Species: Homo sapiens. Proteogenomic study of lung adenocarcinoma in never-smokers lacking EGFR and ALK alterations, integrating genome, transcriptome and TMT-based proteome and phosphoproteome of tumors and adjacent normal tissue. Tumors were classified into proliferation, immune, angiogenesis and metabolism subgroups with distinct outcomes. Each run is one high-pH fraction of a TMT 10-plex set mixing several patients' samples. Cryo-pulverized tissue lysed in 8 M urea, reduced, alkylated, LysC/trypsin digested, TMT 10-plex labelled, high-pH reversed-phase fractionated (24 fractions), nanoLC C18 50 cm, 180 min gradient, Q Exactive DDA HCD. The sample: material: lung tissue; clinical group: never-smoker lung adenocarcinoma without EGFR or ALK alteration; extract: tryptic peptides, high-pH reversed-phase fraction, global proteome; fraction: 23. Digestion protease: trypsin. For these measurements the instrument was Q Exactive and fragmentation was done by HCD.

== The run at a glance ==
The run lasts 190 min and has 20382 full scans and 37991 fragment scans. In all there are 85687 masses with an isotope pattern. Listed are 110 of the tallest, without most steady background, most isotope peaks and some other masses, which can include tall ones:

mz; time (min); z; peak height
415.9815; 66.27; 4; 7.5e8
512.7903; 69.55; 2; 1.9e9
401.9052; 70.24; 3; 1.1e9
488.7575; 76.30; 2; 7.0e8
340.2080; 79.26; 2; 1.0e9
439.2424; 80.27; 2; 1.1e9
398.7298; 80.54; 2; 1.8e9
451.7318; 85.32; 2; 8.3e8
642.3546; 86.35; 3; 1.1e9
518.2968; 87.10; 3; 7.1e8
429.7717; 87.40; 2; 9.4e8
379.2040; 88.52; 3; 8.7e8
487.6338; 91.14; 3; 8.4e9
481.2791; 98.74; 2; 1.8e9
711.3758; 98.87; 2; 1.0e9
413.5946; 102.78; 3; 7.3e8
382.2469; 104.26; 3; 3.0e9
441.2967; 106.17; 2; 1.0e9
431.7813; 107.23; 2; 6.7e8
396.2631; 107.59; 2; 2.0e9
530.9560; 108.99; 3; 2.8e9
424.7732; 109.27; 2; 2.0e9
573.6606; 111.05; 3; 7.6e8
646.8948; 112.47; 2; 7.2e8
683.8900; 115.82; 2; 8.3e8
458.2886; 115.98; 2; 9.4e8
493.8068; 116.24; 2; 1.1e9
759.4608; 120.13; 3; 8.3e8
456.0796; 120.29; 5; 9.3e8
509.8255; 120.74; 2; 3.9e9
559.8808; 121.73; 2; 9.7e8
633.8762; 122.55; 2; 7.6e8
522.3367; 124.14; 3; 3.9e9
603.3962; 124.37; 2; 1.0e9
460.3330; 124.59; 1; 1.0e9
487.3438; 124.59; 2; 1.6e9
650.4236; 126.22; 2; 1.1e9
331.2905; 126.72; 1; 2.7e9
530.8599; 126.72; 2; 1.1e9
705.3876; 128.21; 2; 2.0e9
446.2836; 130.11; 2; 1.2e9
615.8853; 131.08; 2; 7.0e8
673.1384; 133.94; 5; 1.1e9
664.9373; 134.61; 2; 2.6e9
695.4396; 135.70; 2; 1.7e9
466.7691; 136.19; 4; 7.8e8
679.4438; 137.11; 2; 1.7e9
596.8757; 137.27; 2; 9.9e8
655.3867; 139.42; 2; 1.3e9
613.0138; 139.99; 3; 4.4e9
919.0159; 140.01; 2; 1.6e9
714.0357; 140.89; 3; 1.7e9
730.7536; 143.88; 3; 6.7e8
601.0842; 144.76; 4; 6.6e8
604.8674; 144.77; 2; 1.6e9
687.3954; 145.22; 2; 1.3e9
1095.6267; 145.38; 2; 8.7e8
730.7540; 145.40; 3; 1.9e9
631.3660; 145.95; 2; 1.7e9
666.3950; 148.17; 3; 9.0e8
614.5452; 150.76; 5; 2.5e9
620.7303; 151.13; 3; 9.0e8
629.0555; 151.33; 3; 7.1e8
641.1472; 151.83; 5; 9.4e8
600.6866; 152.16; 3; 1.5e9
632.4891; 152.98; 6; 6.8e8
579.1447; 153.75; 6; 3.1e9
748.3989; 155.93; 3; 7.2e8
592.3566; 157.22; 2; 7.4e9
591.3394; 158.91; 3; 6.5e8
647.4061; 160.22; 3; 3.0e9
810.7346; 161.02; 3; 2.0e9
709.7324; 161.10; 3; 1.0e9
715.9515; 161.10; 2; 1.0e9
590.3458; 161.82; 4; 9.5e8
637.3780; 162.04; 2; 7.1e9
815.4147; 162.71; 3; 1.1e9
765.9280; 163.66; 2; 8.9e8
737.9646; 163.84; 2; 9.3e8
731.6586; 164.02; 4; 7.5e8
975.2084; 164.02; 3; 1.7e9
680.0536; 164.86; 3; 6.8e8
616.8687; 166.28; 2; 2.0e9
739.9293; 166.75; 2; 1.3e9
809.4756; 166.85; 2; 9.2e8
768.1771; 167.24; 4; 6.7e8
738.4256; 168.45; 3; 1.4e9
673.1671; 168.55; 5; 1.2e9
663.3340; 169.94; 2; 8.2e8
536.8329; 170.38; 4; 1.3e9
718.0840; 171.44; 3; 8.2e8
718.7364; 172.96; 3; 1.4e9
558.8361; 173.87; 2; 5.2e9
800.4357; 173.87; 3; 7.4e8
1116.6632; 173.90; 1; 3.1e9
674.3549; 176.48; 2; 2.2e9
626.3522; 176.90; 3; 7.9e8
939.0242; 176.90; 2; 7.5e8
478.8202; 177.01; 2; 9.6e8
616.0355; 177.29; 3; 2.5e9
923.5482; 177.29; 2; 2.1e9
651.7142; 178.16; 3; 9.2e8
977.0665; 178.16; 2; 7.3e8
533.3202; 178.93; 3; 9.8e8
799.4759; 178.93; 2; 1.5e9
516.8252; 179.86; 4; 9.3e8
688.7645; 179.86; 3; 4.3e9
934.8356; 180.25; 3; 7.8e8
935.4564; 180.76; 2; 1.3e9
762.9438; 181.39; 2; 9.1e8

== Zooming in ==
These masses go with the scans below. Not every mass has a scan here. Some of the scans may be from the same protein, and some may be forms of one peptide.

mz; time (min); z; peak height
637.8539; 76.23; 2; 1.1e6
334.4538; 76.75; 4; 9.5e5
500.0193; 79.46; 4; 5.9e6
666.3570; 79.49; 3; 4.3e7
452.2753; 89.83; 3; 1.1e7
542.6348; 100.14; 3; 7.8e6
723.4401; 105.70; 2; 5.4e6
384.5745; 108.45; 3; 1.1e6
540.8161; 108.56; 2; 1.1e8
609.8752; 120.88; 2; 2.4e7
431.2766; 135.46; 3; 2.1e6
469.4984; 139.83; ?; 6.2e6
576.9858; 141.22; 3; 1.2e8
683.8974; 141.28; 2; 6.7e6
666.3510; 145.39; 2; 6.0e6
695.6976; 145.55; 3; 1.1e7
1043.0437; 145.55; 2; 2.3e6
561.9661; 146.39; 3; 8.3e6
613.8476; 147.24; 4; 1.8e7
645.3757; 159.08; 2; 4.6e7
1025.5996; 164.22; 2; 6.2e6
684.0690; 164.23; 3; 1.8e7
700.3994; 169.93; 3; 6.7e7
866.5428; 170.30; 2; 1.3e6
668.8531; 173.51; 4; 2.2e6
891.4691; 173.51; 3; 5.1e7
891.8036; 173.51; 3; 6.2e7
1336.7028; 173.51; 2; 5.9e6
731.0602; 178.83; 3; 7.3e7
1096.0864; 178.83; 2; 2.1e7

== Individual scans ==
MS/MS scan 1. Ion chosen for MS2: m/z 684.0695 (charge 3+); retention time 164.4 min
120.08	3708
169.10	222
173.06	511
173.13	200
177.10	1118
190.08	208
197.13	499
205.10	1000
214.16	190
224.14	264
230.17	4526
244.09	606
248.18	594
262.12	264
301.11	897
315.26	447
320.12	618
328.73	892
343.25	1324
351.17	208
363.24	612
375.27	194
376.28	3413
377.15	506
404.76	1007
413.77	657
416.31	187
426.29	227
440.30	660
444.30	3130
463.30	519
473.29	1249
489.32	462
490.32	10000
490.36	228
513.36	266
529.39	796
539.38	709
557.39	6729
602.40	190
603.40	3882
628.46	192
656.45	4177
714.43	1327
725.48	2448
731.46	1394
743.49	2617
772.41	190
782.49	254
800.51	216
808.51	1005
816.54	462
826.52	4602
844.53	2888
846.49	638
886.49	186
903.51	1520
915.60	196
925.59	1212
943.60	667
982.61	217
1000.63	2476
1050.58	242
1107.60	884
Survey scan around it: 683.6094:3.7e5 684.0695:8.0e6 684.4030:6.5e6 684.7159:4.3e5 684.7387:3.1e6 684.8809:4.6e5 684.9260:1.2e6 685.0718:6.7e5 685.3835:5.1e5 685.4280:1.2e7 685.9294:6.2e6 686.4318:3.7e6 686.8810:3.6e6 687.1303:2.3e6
Peak annotations: immonium F 120.08, int(GD) 173.06, int(GF-CO) 177.10, int(GF) 205.10, cleaved tag 230.17, int(DQ) 244.09, int(GFG) 262.12, int(GDQ) 301.11, a1 315.26, int(FGD) 320.12, b1 343.25, y1 376.28, int(GFGD) 377.15, a2 416.31, b2-H2O 426.29, b2 444.30, y2-NH3 473.29, y2 490.32, a3 529.39, b3-H2O 539.38, b3 557.39, y3 603.40, a4 628.46, b4 656.45, y4-NH3 714.43, b5-H2O 725.48, y4 731.46, b5 743.49, a6 816.54, b6-H2O 826.52, b6 844.53, y5 846.49, y6-NH3 886.49, y6 903.51, a7 915.60, b7-H2O 925.59, b7 943.60, b8-H2O 982.61, b8 1000.63, y7 1050.58, y8 1107.60
Candidates:
* (+229.16)-LTIVSTVGFGDQINK(+229.16) - 99%
Source protein: Septin-6 (SEPTIN6, Q14141)

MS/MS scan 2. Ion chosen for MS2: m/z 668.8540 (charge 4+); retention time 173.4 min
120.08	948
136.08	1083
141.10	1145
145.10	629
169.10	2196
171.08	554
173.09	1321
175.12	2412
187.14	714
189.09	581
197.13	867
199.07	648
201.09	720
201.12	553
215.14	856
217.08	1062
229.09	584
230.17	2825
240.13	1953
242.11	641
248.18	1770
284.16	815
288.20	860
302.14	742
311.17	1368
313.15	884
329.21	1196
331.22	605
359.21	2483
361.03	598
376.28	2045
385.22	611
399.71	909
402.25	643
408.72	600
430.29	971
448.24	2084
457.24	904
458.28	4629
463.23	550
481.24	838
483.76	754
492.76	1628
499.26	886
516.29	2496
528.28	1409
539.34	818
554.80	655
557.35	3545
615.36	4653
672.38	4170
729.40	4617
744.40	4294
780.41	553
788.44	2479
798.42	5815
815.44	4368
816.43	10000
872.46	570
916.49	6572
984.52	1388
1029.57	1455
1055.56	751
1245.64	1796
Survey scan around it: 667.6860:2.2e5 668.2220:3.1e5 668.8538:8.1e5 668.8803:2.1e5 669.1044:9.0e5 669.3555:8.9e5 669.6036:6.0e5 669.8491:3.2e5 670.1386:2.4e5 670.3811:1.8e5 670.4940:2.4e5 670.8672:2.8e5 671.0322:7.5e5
Peak annotations: int(PA-CO) 141.10, int(TA-CO) 145.10, int(PA) 169.10, int(ST-H2O) 171.08, int(TA) 173.09, y1 175.12, int(TI-CO) 187.14, int(ST) 189.09, int(TI-H2O) 197.13, int(SE-H2O) 199.07, int(AE) 201.09, int(IS) 201.12, int(TI) 215.14, int(SE) 217.08, int(NN) 229.09, cleaved tag 230.17, int(PAA) 240.13, int(GSP) 242.11, y2 288.20, int(TAE) 302.14, int(PAAA) 311.17, int(GSPA) 313.15, a1 331.22, b1 359.21, y3-NH3 385.22, y3 402.25, a2 430.29, b2 458.28, y4-NH3 499.26, y4 516.29, b3-H2O 539.34, b3 557.35, y5 615.36, b4 672.38, b5 729.40, y6 744.40, a6 788.44, b6-H2O 798.42, y7 815.44, b6 816.43, y8 916.49, b8 984.52, y9 1029.57, b9 1055.56, y11 1245.64
Candidates:
* (+229.16)-EVVDGSPAAASTISEITAEVNNLR - 99%
Source protein: Villin-like protein (VILL, O15195)

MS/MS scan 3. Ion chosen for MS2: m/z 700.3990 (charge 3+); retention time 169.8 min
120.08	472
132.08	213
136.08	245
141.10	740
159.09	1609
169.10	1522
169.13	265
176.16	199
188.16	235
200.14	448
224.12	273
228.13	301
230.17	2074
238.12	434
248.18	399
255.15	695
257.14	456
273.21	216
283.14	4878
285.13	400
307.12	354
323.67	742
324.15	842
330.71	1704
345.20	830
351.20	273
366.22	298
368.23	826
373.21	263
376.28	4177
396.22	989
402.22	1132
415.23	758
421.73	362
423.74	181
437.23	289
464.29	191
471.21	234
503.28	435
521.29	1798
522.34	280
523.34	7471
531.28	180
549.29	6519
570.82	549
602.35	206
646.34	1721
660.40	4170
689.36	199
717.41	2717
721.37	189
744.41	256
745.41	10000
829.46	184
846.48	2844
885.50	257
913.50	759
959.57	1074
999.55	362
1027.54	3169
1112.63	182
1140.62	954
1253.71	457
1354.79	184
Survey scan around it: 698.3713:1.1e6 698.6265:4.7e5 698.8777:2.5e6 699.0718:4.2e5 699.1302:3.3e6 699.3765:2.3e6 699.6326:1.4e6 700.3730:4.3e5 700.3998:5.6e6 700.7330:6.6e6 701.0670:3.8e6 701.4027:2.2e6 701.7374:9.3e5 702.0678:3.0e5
Peak annotations: immonium F 120.08, int(PA-CO) 141.10, immonium W 159.09, int(PA) 169.10, int(NI-CO) 200.14, int(NI) 228.13, cleaved tag 230.17, int(HF-CO) 257.14, int(PAN) 283.14, int(HF) 285.13, int(WH) 324.15, y3²⁺ 330.71, b1 345.20, y1 376.28, int(PANI) 396.22, b2 402.22, y4-NH3²⁺ 415.23, y4²⁺ 423.74, int(IWH) 437.23, int(WHF) 471.21, a3 521.29, y2 523.34, b3-H2O 531.28, b3 549.29, b4 646.34, y3 660.40, a5 717.41, b5 745.41, y4-NH3 829.46, y4 846.48, a7 885.50, b7 913.50, y5 959.57, a8 999.55, b8 1027.54, a9 1112.63, b9 1140.62, b10 1253.71, y9 1354.79
Candidates:
* (+229.16)-DGFPVPANIIWHFK(+229.16) - 99%
Source protein: Polypeptide N-acetylgalactosaminyltransferase 4 (GALNT4, Q8N4A0)

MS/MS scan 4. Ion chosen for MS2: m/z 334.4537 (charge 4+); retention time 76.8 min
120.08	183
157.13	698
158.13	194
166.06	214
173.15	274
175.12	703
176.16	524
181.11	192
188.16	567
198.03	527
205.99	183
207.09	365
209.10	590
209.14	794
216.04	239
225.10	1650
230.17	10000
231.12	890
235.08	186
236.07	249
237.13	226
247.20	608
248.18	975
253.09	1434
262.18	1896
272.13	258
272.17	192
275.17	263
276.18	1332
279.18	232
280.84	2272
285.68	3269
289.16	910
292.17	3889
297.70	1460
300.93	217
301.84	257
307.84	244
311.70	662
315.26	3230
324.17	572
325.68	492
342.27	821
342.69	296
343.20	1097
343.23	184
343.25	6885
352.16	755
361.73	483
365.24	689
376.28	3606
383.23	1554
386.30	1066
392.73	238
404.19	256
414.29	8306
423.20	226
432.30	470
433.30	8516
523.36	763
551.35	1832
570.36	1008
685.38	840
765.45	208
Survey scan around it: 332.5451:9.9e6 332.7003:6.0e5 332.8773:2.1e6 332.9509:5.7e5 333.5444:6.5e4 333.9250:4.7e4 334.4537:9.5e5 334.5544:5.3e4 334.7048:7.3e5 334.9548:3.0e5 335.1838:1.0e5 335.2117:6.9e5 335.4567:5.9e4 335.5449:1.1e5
Peak annotations: int(AH-CO) 181.11, int(AH) 209.10, int(HV-CO) 209.14, int(DH-CO) 225.10, cleaved tag 230.17, int(HV) 237.13, int(DH) 253.09, b3²⁺ 276.18, y3²⁺ 285.68, y6³⁺ 307.84, a1 315.26, y4²⁺ 343.20, b1 343.25, int(HVD) 352.16, y1 376.28, b5²⁺ 383.23, a2 386.30, y5²⁺ 392.73, b2 414.29, int(AHVD) 423.20, y2 433.30, a3 523.36, b3 551.35, y3 570.36, y4 685.38, b5 765.45
Candidates:
* (+229.16)-IAHVDHGK(+229.16) - 75%
* (+229.16)-LAHVDHGK(+229.16) - 25%
The I/L forms fit the peaks equally well.
Source protein: Elongation factor 2 (EEF2, P13639) (or a close relative)

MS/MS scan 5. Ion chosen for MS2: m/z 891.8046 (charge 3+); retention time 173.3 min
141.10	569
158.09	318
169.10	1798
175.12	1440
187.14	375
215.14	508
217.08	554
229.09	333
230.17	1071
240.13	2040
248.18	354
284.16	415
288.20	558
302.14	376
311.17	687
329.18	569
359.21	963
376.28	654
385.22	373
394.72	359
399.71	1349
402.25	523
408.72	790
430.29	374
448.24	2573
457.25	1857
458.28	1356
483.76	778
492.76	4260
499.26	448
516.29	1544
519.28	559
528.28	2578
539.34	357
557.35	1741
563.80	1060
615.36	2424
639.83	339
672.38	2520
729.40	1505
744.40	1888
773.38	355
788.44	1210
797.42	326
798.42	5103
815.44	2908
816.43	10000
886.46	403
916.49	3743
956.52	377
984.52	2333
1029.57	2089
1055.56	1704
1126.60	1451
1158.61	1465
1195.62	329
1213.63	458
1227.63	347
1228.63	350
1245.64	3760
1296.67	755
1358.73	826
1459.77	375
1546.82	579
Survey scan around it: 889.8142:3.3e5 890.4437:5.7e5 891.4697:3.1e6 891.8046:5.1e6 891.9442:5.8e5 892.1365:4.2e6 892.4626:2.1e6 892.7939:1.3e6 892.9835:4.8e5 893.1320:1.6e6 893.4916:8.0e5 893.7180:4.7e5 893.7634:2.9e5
Peak annotations: int(PA-CO) 141.10, y1-NH3 158.09, int(PA) 169.10, y1 175.12, int(TI-CO) 187.14, int(TI) 215.14, int(SE) 217.08, int(NN) 229.09, cleaved tag 230.17, int(PAA) 240.13, y2 288.20, int(TAE) 302.14, int(PAAA) 311.17, b1 359.21, y3-NH3 385.22, y7-NH3²⁺ 399.71, y3 402.25, a2 430.29, b2 458.28, y4-NH3 499.26, y4 516.29, b3-H2O 539.34, b3 557.35, y5 615.36, b4 672.38, b5 729.40, y6 744.40, a6 788.44, b6-H2O 798.42, y7 815.44, b6 816.43, y8 916.49, a8 956.52, b8 984.52, y9 1029.57, b9 1055.56, b10 1126.60, y10 1158.61, b11-H2O 1195.62, b11 1213.63, y11-H2O 1227.63, y11-NH3 1228.63, y11 1245.64, b12-H2O 1296.67, y12 1358.73, y13 1459.77, y14 1546.82
Candidates:
* (+229.16)-EVVDGSPAAASTISEITAEVNNLR isolated at M+1 - 99%
Source protein: Villin-like protein (VILL, O15195)

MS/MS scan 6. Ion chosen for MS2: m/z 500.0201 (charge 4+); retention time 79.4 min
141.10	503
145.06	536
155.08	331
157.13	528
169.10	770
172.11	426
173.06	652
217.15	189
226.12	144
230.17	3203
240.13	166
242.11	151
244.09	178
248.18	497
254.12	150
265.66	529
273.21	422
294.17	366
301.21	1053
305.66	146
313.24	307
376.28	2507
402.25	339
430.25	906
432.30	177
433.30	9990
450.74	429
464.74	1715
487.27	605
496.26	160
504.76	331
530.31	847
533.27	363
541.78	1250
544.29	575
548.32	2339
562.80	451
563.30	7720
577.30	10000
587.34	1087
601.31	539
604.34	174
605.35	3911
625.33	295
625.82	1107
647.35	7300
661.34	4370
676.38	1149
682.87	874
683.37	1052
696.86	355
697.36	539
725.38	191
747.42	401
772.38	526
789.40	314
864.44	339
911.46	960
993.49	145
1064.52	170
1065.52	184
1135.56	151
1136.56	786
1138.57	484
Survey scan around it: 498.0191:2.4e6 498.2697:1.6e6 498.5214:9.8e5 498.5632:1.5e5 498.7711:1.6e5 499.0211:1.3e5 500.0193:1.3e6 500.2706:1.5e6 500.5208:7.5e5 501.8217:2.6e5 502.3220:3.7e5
Peak annotations: int(AP-CO) 141.10, int(GD-CO) 145.06, int(PG) 155.08, int(AP) 169.10, int(GD) 173.06, y2²⁺ 217.15, int(PGA) 226.12, cleaved tag 230.17, int(APA) 240.13, int(EGG) 244.09, y3-H2O²⁺ 265.66, a1 273.21, y4-H2O²⁺ 294.17, b1 301.21, y1 376.28, a2 402.25, b2 430.25, y2 433.30, b9²⁺ 464.74, b3 487.27, b10-NH3²⁺ 504.76, y3-H2O 530.31, b11-NH3²⁺ 533.27, b11²⁺ 541.78, b4 544.29, y3 548.32, b12²⁺ 577.30, y4-H2O 587.34, b5 601.31, y11-H2O²⁺ 604.34, y4 605.35, b13²⁺ 625.82, b14²⁺ 661.34, y5 676.38, b15²⁺ 696.86, b15²⁺ iso1 697.36, b16²⁺ 725.38, y6 747.42, b8 772.38, b9-NH3 911.46, b11-NH3 1065.52, b12-NH3 1136.56
Candidates:
* (+229.16)-AEGGGGGGRPGAPAAGDGK(+229.16) - 99%
Source protein: Heterogeneous nuclear ribonucleoprotein U (HNRNPU, Q00839)

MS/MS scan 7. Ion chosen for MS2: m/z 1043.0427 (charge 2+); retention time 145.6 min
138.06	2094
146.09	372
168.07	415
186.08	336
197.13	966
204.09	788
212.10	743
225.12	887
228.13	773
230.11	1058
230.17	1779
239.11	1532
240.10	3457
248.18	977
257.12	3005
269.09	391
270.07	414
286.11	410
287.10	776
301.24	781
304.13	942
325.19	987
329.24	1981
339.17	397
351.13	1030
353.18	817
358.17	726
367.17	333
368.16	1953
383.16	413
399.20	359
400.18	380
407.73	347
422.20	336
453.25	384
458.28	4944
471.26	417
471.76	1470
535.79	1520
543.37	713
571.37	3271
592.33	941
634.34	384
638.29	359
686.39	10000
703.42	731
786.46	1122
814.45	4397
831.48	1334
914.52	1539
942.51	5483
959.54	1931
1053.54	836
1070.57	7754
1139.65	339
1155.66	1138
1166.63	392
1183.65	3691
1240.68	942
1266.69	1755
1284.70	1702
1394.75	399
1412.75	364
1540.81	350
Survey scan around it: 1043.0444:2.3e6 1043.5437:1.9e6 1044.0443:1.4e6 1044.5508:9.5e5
Peak annotations: int(TQ-H2O) 212.10, int(LN) 228.13, int(TQ) 230.11, cleaved tag 230.17, int(QQ) 257.12, y3-H2O 286.11, y3-NH3 287.10, a1 301.24, y3 304.13, b1 329.24, int(TQQ) 358.17, y4-H2O 399.20, y4-NH3 400.18, b2 458.28, int(QQLT) 471.26, a3 543.37, b3 571.37, b4 686.39, a5 786.46, b5 814.45, a6 914.52, b6 942.51, b7-NH3 1053.54, b7 1070.57, a8 1155.66, b8-NH3 1166.63, b8 1183.65, b9-H2O 1266.69, b9 1284.70, b10-H2O 1394.75, b10 1412.75, b11 1540.81
Candidates:
* (+229.16)-VEIDQQQLTQQQLNGN - 99%
Source protein: PHD finger protein 6 (PHF6, Q8IWS0)

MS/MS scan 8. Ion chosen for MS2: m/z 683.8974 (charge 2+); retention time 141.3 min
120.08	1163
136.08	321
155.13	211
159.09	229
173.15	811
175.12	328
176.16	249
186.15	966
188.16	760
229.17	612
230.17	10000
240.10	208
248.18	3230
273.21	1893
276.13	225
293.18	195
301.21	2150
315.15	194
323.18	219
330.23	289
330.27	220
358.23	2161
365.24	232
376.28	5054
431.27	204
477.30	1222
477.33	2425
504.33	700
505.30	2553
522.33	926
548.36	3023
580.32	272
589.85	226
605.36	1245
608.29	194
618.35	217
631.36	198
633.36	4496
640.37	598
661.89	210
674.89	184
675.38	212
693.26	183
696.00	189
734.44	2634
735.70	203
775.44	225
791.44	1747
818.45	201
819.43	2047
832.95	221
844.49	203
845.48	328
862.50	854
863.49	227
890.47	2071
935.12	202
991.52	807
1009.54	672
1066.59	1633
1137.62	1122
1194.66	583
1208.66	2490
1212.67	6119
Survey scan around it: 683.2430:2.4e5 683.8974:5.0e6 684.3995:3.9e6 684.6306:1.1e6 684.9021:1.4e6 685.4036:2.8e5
Peak annotations: immonium F 120.08, immonium W 159.09, cleaved tag 230.17, a1 273.21, int(FQ) 276.13, b1 301.21, int(QW) 315.15, a2 330.23, b2 358.23, y1 376.28, a3 477.30, b3 505.30, y3 548.36, a4 605.36, b4 633.36, precursor-H2O²⁺ 674.89, precursor-NH3²⁺ 675.38, y4 734.44, a5 791.44, b5 819.43, y5-H2O 844.49, y5-NH3 845.48, y5 862.50, b6 890.47, b7 991.52, y7 1066.59
Candidates:
* (+229.16)-AGFQWATK(+229.16) - 99%
Source protein: Elongation factor 2 (EEF2, P13639)

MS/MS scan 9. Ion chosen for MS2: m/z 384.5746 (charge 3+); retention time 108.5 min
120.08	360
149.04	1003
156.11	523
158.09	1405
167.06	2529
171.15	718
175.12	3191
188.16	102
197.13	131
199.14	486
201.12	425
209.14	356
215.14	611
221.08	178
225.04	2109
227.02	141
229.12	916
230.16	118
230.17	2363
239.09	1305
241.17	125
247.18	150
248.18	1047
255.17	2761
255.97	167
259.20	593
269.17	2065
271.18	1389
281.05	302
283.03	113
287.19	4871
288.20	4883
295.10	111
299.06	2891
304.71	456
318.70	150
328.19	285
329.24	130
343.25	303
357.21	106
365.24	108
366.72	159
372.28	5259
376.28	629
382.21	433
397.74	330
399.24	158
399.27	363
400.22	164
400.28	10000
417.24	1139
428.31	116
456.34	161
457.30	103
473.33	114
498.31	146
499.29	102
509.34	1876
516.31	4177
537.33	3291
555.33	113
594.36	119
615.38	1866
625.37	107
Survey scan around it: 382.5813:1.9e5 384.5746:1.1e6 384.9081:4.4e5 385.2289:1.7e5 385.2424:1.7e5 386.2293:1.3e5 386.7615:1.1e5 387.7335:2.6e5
Peak annotations: y1-NH3 158.09, int(VV-CO) 171.15, y1 175.12, int(VV) 199.14, int(VE-CO) 201.12, int(VE) 229.12, cleaved tag 230.17, a1 259.20, b3²⁺ 269.17, y2-NH3 271.18, b1 287.19, y2 288.20, b4²⁺ 318.70, int(VVE) 328.19, a2 372.28, y3-H2O 399.24, y3-NH3 400.22, b2 400.28, y3 417.24, y4-H2O 498.31, y4-NH3 499.29, a3 509.34, y4 516.31, b3 537.33, y5 615.38
Candidates:
* (+229.16)-GLHVVEIR - 99%
Source protein: Small ribosomal subunit protein uS5m (MRPS5, P82675)

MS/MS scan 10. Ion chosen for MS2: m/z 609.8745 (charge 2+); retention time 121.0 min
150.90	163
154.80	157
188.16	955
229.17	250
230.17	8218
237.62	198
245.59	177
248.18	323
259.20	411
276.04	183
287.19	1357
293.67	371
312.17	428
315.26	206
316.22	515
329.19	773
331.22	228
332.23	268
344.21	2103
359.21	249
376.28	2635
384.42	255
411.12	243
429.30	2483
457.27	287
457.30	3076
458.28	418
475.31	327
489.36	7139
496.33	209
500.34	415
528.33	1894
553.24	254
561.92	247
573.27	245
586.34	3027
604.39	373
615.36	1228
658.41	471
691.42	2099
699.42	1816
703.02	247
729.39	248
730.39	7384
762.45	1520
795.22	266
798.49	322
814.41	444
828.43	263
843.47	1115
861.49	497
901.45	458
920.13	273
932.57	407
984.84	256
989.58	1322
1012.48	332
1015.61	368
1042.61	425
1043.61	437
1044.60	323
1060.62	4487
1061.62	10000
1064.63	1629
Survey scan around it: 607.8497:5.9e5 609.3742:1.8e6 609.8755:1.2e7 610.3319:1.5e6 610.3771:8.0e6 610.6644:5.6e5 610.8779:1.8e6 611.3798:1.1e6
Peak annotations: cleaved tag 230.17, a1 259.20, b1 287.19, a2 316.22, b2 344.21, y1 376.28, a3 429.30, b3 457.30, y2 489.36, a4 500.34, b4 528.33, y3 604.39, b5 615.36, y4 691.42, b6 730.39, y5 762.45, b7 843.47, y7 932.57
Candidates:
* (+229.16)-GGLASDLK(+229.16) - 99%
Source protein: Villin-like protein (VILL, O15195)

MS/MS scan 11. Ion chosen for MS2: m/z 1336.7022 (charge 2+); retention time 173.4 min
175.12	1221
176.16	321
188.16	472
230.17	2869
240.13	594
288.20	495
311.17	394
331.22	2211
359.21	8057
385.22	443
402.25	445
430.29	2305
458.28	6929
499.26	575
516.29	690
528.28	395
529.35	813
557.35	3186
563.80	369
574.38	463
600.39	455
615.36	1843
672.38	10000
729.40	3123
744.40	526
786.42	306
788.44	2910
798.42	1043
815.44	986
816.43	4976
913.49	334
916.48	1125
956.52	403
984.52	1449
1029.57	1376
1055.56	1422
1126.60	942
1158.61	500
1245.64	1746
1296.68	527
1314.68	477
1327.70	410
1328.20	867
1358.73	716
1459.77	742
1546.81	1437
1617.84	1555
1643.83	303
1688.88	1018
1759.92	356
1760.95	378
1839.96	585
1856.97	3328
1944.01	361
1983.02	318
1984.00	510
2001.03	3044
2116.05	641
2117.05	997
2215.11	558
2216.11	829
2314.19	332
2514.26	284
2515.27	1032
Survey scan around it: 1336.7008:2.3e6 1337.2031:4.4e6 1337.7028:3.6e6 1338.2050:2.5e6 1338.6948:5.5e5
Same neutral mass as scan 2, in a different charge state and at about the same time. Recurring here: that scan's y3, y4, y5, y6, y7, y8, y9 and y11.
Peak annotations: y1 175.12, cleaved tag 230.17, int(PAA) 240.13, y2 288.20, int(PAAA) 311.17, a1 331.22, b1 359.21, y3-NH3 385.22, y3 402.25, a2 430.29, b2 458.28, y4-NH3 499.26, y4 516.29, a3 529.35, b3 557.35, y5 615.36, b4 672.38, b5 729.40, y6 744.40, a6 788.44, b6-H2O 798.42, y7 815.44, b6 816.43, b7 913.49, y8 916.48, a8 956.52, b8 984.52, y9 1029.57, b9 1055.56, b10 1126.60, y10 1158.61, y11 1245.64, b12-H2O 1296.68, b12 1314.68, precursor-H2O²⁺ 1327.70, precursor-NH3²⁺ 1328.20, y12 1358.73, y13 1459.77, y14 1546.81, y15 1617.84, b15 1643.83, y16 1688.88, y17 1759.92, b17-H2O 1839.96, y18 1856.97, y19 1944.01, y20-H2O 1983.02, y20-NH3 1984.00, y20 2001.03, y21 2116.05, y21 iso1 2117.05, y22 2215.11, y22 iso1 2216.11, y23 2314.19
Candidates:
* (+229.16)-EVVDGSPAAASTISEITAEVNNLR - 99%
Source protein: Villin-like protein (VILL, O15195)

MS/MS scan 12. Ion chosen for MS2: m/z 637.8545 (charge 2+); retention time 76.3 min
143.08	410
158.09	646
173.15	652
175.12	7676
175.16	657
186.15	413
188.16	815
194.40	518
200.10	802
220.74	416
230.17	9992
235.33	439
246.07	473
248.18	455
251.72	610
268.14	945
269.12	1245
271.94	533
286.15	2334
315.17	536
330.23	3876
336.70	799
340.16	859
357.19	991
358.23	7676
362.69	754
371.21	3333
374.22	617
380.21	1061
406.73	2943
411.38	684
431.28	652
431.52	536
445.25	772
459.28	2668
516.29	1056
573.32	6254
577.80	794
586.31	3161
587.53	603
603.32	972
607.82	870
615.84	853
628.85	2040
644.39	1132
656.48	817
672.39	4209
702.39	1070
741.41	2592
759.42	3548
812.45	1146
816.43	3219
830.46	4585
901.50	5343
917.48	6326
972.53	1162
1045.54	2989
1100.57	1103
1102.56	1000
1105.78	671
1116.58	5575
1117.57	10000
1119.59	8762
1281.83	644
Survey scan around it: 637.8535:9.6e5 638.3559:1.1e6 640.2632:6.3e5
Peak annotations: int(AA) 143.08, y1-NH3 158.09, y1 175.12, int(AQ) 200.10, cleaved tag 230.17, y2-NH3 286.15, int(TNV) 315.17, a1 330.23, y3-NH3 357.19, b1 358.23, y3 374.22, a2 431.28, y4 445.25, b2 459.28, y5 516.29, b3 573.32, y6 603.32, precursor-H2O²⁺ 628.85, a4 644.39, b4 672.39, y7 702.39, b5-H2O 741.41, b5 759.42, b6-H2O 812.45, y8 816.43, b6 830.46, b7 901.50, y9 917.48, b8 972.53
Candidates:
* (+229.16)-QTNVSAAAQR - 99%
Source protein: Heterogeneous nuclear ribonucleoprotein U (HNRNPU, Q00839)

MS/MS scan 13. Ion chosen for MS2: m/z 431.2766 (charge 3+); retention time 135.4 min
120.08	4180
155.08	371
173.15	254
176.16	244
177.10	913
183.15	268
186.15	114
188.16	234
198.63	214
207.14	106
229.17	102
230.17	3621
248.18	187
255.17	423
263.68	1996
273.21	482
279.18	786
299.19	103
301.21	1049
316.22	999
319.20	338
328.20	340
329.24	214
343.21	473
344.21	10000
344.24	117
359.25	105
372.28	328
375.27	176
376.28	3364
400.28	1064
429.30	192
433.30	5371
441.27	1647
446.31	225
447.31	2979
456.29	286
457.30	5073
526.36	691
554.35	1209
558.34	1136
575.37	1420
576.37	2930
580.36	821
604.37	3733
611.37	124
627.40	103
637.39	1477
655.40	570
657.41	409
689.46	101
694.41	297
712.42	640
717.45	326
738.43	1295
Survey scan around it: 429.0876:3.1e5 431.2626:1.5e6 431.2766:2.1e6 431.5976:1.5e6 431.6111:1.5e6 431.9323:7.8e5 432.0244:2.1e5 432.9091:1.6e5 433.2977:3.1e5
Peak annotations: immonium F 120.08, cleaved tag 230.17, a1 273.21, b1 301.21, y1-NH3 359.25, a2 372.28, y1 376.28, b2 400.28, a3 429.30, y2 447.31, b3 457.30, y3-NH3 558.34, y3 575.37, a4 576.37, b4 604.37, a5 689.46, b5 717.45
Candidates:
* (+229.16)-AVGFIQAK(+229.16) - 95%
Source protein: Villin-like protein (VILL, O15195)
Probable second peptide in the scan: (+229.16)-NPITGFGK(+229.16), 3+, precursor 431.26. Ions: y2 433.30, b2 441.27, b3 554.35, y3 580.36, y4 637.39, b4 655.40, b5 712.42, y5 738.43

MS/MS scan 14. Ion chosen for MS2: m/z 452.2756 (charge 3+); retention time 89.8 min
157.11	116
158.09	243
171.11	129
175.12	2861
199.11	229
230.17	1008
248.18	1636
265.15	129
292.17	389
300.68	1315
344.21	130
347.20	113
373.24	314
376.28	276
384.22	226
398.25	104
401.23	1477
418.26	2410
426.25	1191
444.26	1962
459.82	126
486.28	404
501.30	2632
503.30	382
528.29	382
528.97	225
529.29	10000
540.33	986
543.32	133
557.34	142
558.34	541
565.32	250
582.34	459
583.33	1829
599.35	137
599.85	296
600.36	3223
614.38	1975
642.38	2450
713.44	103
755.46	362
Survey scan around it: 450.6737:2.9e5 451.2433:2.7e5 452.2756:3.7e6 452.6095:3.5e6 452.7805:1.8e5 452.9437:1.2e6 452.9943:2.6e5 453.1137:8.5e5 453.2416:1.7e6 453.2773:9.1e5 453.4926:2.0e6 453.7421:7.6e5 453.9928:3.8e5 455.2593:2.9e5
Peak annotations: y1-H2O 157.11, y1-NH3 158.09, int(PT-CO) 171.11, y1 175.12, int(PT) 199.11, cleaved tag 230.17, y5-NH3²⁺ 292.17, y5²⁺ 300.68, b2 344.21, a3 373.24, b3 401.23, int(PTAR) 426.25, y4-NH3 486.28, a4 501.30, y4 503.30, b4 529.29, y5-H2O 582.34, y5-NH3 583.33, y5 600.36, a5 614.38, b5 642.38, y6 713.44, b6 755.46
Candidates:
* (+229.16)-GGGQIIPTARR - 99%
Source protein: Elongation factor 2 (EEF2, P13639) (or a close relative)

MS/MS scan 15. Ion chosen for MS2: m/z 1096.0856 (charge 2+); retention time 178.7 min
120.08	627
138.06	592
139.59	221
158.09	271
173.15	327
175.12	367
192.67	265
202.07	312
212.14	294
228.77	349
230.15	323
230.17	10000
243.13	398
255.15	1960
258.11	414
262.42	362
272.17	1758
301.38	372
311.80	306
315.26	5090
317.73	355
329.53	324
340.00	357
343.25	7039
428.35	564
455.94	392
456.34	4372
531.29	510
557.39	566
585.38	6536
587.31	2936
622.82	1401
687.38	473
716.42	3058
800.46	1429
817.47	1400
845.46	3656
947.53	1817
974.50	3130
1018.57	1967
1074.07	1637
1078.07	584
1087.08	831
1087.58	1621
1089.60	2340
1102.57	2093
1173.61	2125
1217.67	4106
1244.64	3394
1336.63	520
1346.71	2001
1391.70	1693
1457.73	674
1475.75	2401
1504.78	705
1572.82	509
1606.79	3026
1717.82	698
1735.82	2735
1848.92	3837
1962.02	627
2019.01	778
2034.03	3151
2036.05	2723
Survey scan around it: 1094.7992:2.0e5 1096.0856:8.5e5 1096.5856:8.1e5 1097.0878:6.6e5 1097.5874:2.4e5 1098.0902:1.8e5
Peak annotations: immonium F 120.08, y1-NH3 158.09, y1 175.12, cleaved tag 230.17, int(LE) 243.13, y2-NH3 255.15, int(EQ) 258.11, y2 272.17, a1 315.26, b1 343.25, a2 428.35, b2 456.34, y5 531.29, a3 557.39, b3 585.38, y7 687.38, b4 716.42, y8 800.46, a5 817.47, b5 845.46, y9 947.53, b6 974.50, y10 1018.57, precursor-H2O²⁺ 1087.08, precursor-NH3²⁺ 1087.58, y11 1089.60, b7 1102.57, b8 1173.61, y12 1217.67, b9 1244.64, y13 1346.71, b10 1391.70, y14-H2O 1457.73, y14 1475.75, b11 1504.78, y15 1606.79, y16-H2O 1717.82, y16 1735.82, y17 1848.92
Candidates:
* (+229.16)-LLEMEEQAAFLVGSATPR - 99%
Source protein: Amine oxidase [copper-containing] 3 (AOC3, Q16853)

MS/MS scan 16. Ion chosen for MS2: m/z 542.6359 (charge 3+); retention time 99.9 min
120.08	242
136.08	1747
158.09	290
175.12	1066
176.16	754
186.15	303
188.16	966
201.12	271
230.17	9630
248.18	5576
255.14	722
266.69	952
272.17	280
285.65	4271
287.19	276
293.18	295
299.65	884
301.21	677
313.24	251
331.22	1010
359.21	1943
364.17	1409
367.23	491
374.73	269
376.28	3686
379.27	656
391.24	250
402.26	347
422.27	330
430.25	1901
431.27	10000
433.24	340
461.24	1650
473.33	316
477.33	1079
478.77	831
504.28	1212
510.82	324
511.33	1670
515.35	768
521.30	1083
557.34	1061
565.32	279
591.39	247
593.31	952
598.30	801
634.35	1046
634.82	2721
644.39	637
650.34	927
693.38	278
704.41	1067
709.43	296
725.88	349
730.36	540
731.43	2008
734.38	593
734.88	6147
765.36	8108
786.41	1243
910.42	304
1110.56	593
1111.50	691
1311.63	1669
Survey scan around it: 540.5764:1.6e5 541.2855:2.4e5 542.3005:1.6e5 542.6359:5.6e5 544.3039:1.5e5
Peak annotations: immonium Y 136.08, cleaved tag 230.17, y2²⁺ 266.69, y3²⁺ 331.22, b1 359.21, y4²⁺ 374.73, y1 376.28, a2 402.26, y5-H2O²⁺ 422.27, b2 430.25, y5²⁺ 431.27, y2-NH3 515.35, a3 565.32, b3 593.31, y9²⁺ 634.35, y3-NH3 644.39, b4 650.34, y4-NH3 731.43, b5 765.36
Candidates:
* (+229.16)-EAYGDISERK(+229.16) - 99%
Source protein: Polypeptide N-acetylgalactosaminyltransferase 4 (GALNT4, Q8N4A0)

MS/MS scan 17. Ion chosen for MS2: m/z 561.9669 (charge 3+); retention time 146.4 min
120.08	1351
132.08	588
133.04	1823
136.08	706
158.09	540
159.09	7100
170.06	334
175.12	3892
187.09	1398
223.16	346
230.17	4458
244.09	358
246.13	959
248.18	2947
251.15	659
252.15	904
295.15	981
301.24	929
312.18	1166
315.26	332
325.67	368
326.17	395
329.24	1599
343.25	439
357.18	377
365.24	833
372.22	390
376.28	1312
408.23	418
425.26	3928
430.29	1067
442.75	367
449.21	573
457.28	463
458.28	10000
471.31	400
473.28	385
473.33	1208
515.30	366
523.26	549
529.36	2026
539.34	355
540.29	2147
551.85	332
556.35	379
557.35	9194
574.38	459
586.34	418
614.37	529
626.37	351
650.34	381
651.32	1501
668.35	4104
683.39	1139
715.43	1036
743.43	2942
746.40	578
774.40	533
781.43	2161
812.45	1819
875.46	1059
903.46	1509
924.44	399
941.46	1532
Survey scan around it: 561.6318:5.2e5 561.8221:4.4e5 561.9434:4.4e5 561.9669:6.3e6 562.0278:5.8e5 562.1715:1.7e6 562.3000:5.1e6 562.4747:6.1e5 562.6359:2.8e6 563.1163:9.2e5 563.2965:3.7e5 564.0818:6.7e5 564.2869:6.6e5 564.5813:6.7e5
Peak annotations: immonium C(cam) 133.04, y1-NH3 158.09, immonium W 159.09, y1 175.12, int(LH-CO) 223.16, cleaved tag 230.17, int(QD) 244.09, int(LH) 251.15, y2-NH3 295.15, a1 301.24, y2 312.18, y5-H2O²⁺ 325.67, b1 329.24, int(IQD) 357.18, y3-NH3 408.23, y3 425.26, a2 430.29, b2 458.28, y4-NH3 523.26, a3 529.36, b3-H2O 539.34, y4 540.29, b3 557.35, y5-H2O 650.34, y5-NH3 651.32, y5 668.35, a4 715.43, b4 743.43, y6 781.43, a5 875.46, b5 903.46, y7-NH3 924.44, y7 941.46
Candidates:
* (+229.16)-VEVWC(+57.02)IQDLHR - 99%
Source protein: Villin-like protein (VILL, O15195)

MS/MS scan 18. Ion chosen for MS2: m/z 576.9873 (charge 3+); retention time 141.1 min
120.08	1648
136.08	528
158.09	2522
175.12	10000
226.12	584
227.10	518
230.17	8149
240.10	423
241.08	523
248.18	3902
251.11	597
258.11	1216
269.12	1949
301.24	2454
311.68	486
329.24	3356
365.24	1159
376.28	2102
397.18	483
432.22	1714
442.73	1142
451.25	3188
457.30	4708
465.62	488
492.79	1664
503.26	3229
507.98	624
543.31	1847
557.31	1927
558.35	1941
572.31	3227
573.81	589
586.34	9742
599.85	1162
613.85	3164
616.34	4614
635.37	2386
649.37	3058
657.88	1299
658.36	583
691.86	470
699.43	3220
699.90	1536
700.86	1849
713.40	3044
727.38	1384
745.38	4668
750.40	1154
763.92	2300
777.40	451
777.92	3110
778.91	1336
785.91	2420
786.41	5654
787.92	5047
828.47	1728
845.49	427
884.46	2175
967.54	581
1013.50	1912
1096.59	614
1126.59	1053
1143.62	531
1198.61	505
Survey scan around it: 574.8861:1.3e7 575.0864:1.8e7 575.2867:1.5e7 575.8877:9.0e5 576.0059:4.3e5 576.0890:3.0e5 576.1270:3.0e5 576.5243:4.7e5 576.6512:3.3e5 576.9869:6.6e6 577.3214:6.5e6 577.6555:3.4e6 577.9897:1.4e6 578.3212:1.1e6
Peak annotations: y1-NH3 158.09, y1 175.12, cleaved tag 230.17, int(QE-H2O) 240.10, int(QE) 258.11, a1 301.24, b1 329.24, y3 432.22, y7-NH3²⁺ 442.73, y7²⁺ 451.25, b2 457.30, b6²⁺ 492.79, y4 503.26, b7²⁺ 557.31, a3 558.35, y9²⁺ 572.31, b3 586.34, b8²⁺ 613.85, y5 616.34, b9²⁺ 649.37, y11-H2O²⁺ 691.86, b4 699.43, y11²⁺ 700.86, b10²⁺ 713.40, y6-H2O 727.38, y6 745.38, b11²⁺ 777.92, b5 828.47, y7-NH3 884.46, b6-NH3 967.54, y8-NH3 1013.50, b7-NH3 1096.59, y9-NH3 1126.59, y9 1143.62
Candidates:
* (+229.16)-VQELERELAQER - 99%
Source protein: Ubiquitin-like modifier-activating enzyme 5 (UBA5, Q9GZZ9)

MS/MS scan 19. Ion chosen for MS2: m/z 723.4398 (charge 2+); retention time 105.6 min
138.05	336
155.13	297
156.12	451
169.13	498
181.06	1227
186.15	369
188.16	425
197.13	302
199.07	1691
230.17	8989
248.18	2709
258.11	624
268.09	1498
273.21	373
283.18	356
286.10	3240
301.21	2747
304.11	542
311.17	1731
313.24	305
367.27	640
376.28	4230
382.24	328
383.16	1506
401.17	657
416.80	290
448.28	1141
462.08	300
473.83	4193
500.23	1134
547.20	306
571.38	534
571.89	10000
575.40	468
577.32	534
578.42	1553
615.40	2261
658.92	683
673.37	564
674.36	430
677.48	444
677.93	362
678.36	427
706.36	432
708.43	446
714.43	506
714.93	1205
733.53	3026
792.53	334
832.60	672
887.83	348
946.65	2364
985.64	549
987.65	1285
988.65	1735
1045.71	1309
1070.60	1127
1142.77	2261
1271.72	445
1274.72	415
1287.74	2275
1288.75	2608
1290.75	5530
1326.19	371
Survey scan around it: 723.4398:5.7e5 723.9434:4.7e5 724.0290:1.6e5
Peak annotations: int(PV-CO) 169.13, int(PV) 197.13, b2-H2O 199.07, cleaved tag 230.17, b3-H2O 286.10, b3 304.11, int(PVN) 311.17, y1 376.28, b4-H2O 383.16, b4 401.17, y4²⁺ 473.83, b5 500.23, y6²⁺ 571.89, y7²⁺ 615.40, y8²⁺ 658.92, precursor-H2O²⁺ 714.43, precursor-NH3²⁺ 714.93, y2 733.53, y3 832.60, y4 946.65, y5 1045.71, b8 1070.60, y6 1142.77
Candidates:
* (+42.01)-SSSPVNVK(+229.16)K(+229.16) - 99%
Source protein: Heterogeneous nuclear ribonucleoprotein U (HNRNPU, Q00839)

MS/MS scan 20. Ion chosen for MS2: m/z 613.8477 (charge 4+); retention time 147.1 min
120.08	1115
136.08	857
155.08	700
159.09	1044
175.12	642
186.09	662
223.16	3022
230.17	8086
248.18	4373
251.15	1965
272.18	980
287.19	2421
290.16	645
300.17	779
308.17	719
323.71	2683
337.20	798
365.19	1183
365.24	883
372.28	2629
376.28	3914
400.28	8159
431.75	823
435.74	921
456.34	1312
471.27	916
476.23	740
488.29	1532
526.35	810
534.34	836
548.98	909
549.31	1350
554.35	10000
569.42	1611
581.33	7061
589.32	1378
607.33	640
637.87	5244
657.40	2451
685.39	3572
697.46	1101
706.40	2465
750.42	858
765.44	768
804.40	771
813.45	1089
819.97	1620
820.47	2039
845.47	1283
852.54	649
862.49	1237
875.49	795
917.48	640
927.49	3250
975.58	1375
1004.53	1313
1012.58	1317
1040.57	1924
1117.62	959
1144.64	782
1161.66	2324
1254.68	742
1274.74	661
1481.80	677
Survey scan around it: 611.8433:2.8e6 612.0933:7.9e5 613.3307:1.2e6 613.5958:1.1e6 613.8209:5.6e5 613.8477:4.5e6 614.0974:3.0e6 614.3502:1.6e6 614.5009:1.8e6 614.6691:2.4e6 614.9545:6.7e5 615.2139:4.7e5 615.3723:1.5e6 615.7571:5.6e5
Peak annotations: int(PG) 155.08, immonium W 159.09, int(QG) 186.09, int(LH-CO) 223.16, cleaved tag 230.17, int(LH) 251.15, int(IW-CO) 272.18, b1 287.19, int(IW) 300.17, int(GLH) 308.17, y3²⁺ 323.71, int(GGLH) 365.19, a2 372.28, y1 376.28, b2 400.28, y5²⁺ 431.75, y9³⁺ 471.27, y6²⁺ 488.29, a4 526.35, b4 554.35, y7²⁺ 581.33, b10²⁺ 589.32, y8²⁺ 637.87, a5 657.40, b5 685.39, y9²⁺ 706.40, b6 813.45, y12²⁺ 819.97, y12²⁺ iso1 820.47, y5-NH3 845.47, y5 862.49, y13-NH3²⁺ 875.49, b8 927.49, y6 975.58, a9 1012.58, b9 1040.57, y7-NH3 1144.64, y7 1161.66, y8 1274.74
Candidates:
* (+229.16)-GLPGMQGGLHIWISENRK(+229.16) isolated at M+1 - 99%
Source protein: Villin-like protein (VILL, O15195)

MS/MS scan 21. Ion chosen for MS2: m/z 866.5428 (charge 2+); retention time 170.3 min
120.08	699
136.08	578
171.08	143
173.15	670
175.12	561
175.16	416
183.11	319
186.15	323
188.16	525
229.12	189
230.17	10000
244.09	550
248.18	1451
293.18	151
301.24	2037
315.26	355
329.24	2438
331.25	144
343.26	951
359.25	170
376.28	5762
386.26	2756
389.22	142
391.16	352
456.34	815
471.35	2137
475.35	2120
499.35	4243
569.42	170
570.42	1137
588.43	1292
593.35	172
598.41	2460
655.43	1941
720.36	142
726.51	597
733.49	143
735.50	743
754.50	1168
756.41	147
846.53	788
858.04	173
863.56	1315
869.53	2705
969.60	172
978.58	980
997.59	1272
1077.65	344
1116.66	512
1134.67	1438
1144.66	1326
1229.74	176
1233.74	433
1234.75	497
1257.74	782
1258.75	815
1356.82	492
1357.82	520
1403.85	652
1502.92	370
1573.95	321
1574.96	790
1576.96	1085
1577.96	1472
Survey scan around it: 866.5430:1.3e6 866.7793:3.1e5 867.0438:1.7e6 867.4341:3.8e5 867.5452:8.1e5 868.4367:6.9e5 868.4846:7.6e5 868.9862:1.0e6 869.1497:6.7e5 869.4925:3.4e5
Peak annotations: immonium F 120.08, cleaved tag 230.17, int(DQ) 244.09, a1 301.24, b1 329.24, y1-NH3 359.25, y1 376.28, b2 386.26, int(QFL) 389.22, int(DQF) 391.16, a3 471.35, y2 475.35, b3 499.35, y3-H2O 570.42, y3 588.43, b4 598.41, b5 655.43, a6 726.51, y4 735.50, b6 754.50, y5-NH3 846.53, y5 863.56, b7 869.53, a8 969.60, y6 978.58, b8 997.59, y7 1077.65, y8-H2O 1116.66, y8 1134.67, b9 1144.66, a10 1229.74, y9 1233.74, y9 iso1 1234.75, b10 1257.74, b10 iso1 1258.75, b11 1356.82, b11 iso1 1357.82, y11 1403.85
Candidates:
* (+229.16)-VGLVGVDQFLVK(+229.16) - 99%
Source protein: Elongation factor 2 (EEF2, P13639)

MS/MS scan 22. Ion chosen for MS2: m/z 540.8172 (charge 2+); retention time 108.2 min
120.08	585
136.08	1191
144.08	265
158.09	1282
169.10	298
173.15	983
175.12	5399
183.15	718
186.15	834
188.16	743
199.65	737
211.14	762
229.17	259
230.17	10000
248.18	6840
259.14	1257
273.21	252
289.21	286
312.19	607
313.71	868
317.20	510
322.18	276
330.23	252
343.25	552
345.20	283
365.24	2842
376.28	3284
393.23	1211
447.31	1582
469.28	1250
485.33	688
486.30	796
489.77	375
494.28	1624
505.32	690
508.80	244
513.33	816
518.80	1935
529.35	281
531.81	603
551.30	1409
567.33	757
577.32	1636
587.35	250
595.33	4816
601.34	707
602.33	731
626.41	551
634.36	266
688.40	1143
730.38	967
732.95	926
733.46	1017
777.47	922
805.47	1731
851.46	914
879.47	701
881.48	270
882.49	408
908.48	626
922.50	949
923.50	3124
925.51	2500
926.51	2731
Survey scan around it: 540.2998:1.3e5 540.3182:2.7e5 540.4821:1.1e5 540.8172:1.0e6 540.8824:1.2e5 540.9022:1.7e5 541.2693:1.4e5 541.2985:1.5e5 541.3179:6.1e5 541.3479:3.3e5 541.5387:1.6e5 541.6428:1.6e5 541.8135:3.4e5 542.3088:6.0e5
Peak annotations: immonium Y 136.08, y1-NH3 158.09, y1 175.12, cleaved tag 230.17, y2-NH3 259.14, int(TPL) 312.19, a1 365.24, b1 393.23, y4-NH3 469.28, y4 486.30, b2 494.28, precursor-H2O²⁺ 531.81, a3 567.33, b3-H2O 577.32, y5 587.35, b3 595.33, y6 688.40, a5 777.47, b5 805.47
Candidates:
* (+229.16)-YTTPLTR - 98%
Source protein: Amine oxidase [copper-containing] 3 (AOC3, Q16853)

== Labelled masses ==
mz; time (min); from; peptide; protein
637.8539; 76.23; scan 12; (+229.16)-QTNVSAAAQR; HNRNPU
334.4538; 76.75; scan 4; (+229.16)-IAHVDHGK(+229.16) (I or L uncertain); EEF2 (or a close relative)
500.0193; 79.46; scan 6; (+229.16)-AEGGGGGGRPGAPAAGDGK(+229.16); HNRNPU
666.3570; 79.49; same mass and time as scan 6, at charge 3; (+229.16)-AEGGGGGGRPGAPAAGDGK(+229.16); HNRNPU
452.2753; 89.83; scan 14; (+229.16)-GGGQIIPTARR; EEF2 (or a close relative)
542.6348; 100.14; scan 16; (+229.16)-EAYGDISERK(+229.16); GALNT4
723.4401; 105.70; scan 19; (+42.01)-SSSPVNVK(+229.16)K(+229.16); HNRNPU
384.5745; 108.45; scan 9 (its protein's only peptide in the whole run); (+229.16)-GLHVVEIR; MRPS5 (rests on one peptide)
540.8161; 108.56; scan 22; (+229.16)-YTTPLTR; AOC3
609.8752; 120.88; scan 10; (+229.16)-GGLASDLK(+229.16); VILL
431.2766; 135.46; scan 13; (+229.16)-AVGFIQAK(+229.16); VILL
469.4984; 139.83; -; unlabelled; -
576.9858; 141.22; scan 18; (+229.16)-VQELERELAQER; UBA5
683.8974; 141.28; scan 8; (+229.16)-AGFQWATK(+229.16); EEF2
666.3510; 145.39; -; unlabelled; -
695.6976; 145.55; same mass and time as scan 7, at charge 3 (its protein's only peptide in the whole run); (+229.16)-VEIDQQQLTQQQLNGN; PHF6 (rests on one peptide)
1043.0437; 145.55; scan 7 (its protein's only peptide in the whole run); (+229.16)-VEIDQQQLTQQQLNGN; PHF6 (rests on one peptide)
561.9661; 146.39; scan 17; (+229.16)-VEVWC(+57.02)IQDLHR; VILL
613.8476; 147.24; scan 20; (+229.16)-GLPGMQGGLHIWISENRK(+229.16) isolated at M+1; VILL
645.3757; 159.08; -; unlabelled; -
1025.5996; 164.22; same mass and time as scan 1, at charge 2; (+229.16)-LTIVSTVGFGDQINK(+229.16); SEPTIN6
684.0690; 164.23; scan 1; (+229.16)-LTIVSTVGFGDQINK(+229.16); SEPTIN6
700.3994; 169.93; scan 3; (+229.16)-DGFPVPANIIWHFK(+229.16); GALNT4
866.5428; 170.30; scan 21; (+229.16)-VGLVGVDQFLVK(+229.16); EEF2
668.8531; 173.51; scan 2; (+229.16)-EVVDGSPAAASTISEITAEVNNLR; VILL
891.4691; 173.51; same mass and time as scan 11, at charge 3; (+229.16)-EVVDGSPAAASTISEITAEVNNLR; VILL
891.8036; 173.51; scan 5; (+229.16)-EVVDGSPAAASTISEITAEVNNLR isolated at M+1; VILL
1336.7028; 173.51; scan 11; (+229.16)-EVVDGSPAAASTISEITAEVNNLR; VILL
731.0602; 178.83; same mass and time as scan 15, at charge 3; (+229.16)-LLEMEEQAAFLVGSATPR; AOC3
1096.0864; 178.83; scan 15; (+229.16)-LLEMEEQAAFLVGSATPR; AOC3

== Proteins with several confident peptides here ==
- Scans 2, 5, 10, 11, 13, 17 and 20: 5 peptides of Villin-like protein (VILL, O15195). These scans cover residues 6-23, 118-125, 313-320, 393-403 and 718-741 of its 856 residues.
- Scans 3 and 16: 2 peptides of Polypeptide N-acetylgalactosaminyltransferase 4 (GALNT4, Q8N4A0). These scans cover residues 404-413 and 521-534 of its 578 residues.
- Scans 4, 8, 14 and 21: 4 peptides of Elongation factor 2 (EEF2, P13639). These scans cover residues 25-32, 470-481, 681-688 and 717-727 of its 858 residues. 2 of the peptides could also come from a close relative.
- Scans 6, 12 and 19: 3 peptides of Heterogeneous nuclear ribonucleoprotein U (HNRNPU, Q00839). These scans cover residues 2-10, 216-234 and 581-590 of its 825 residues.
- Scans 15 and 22: 2 peptides of Amine oxidase [copper-containing] 3 (AOC3, Q16853). These scans cover residues 394-400 and 568-585 of its 763 residues.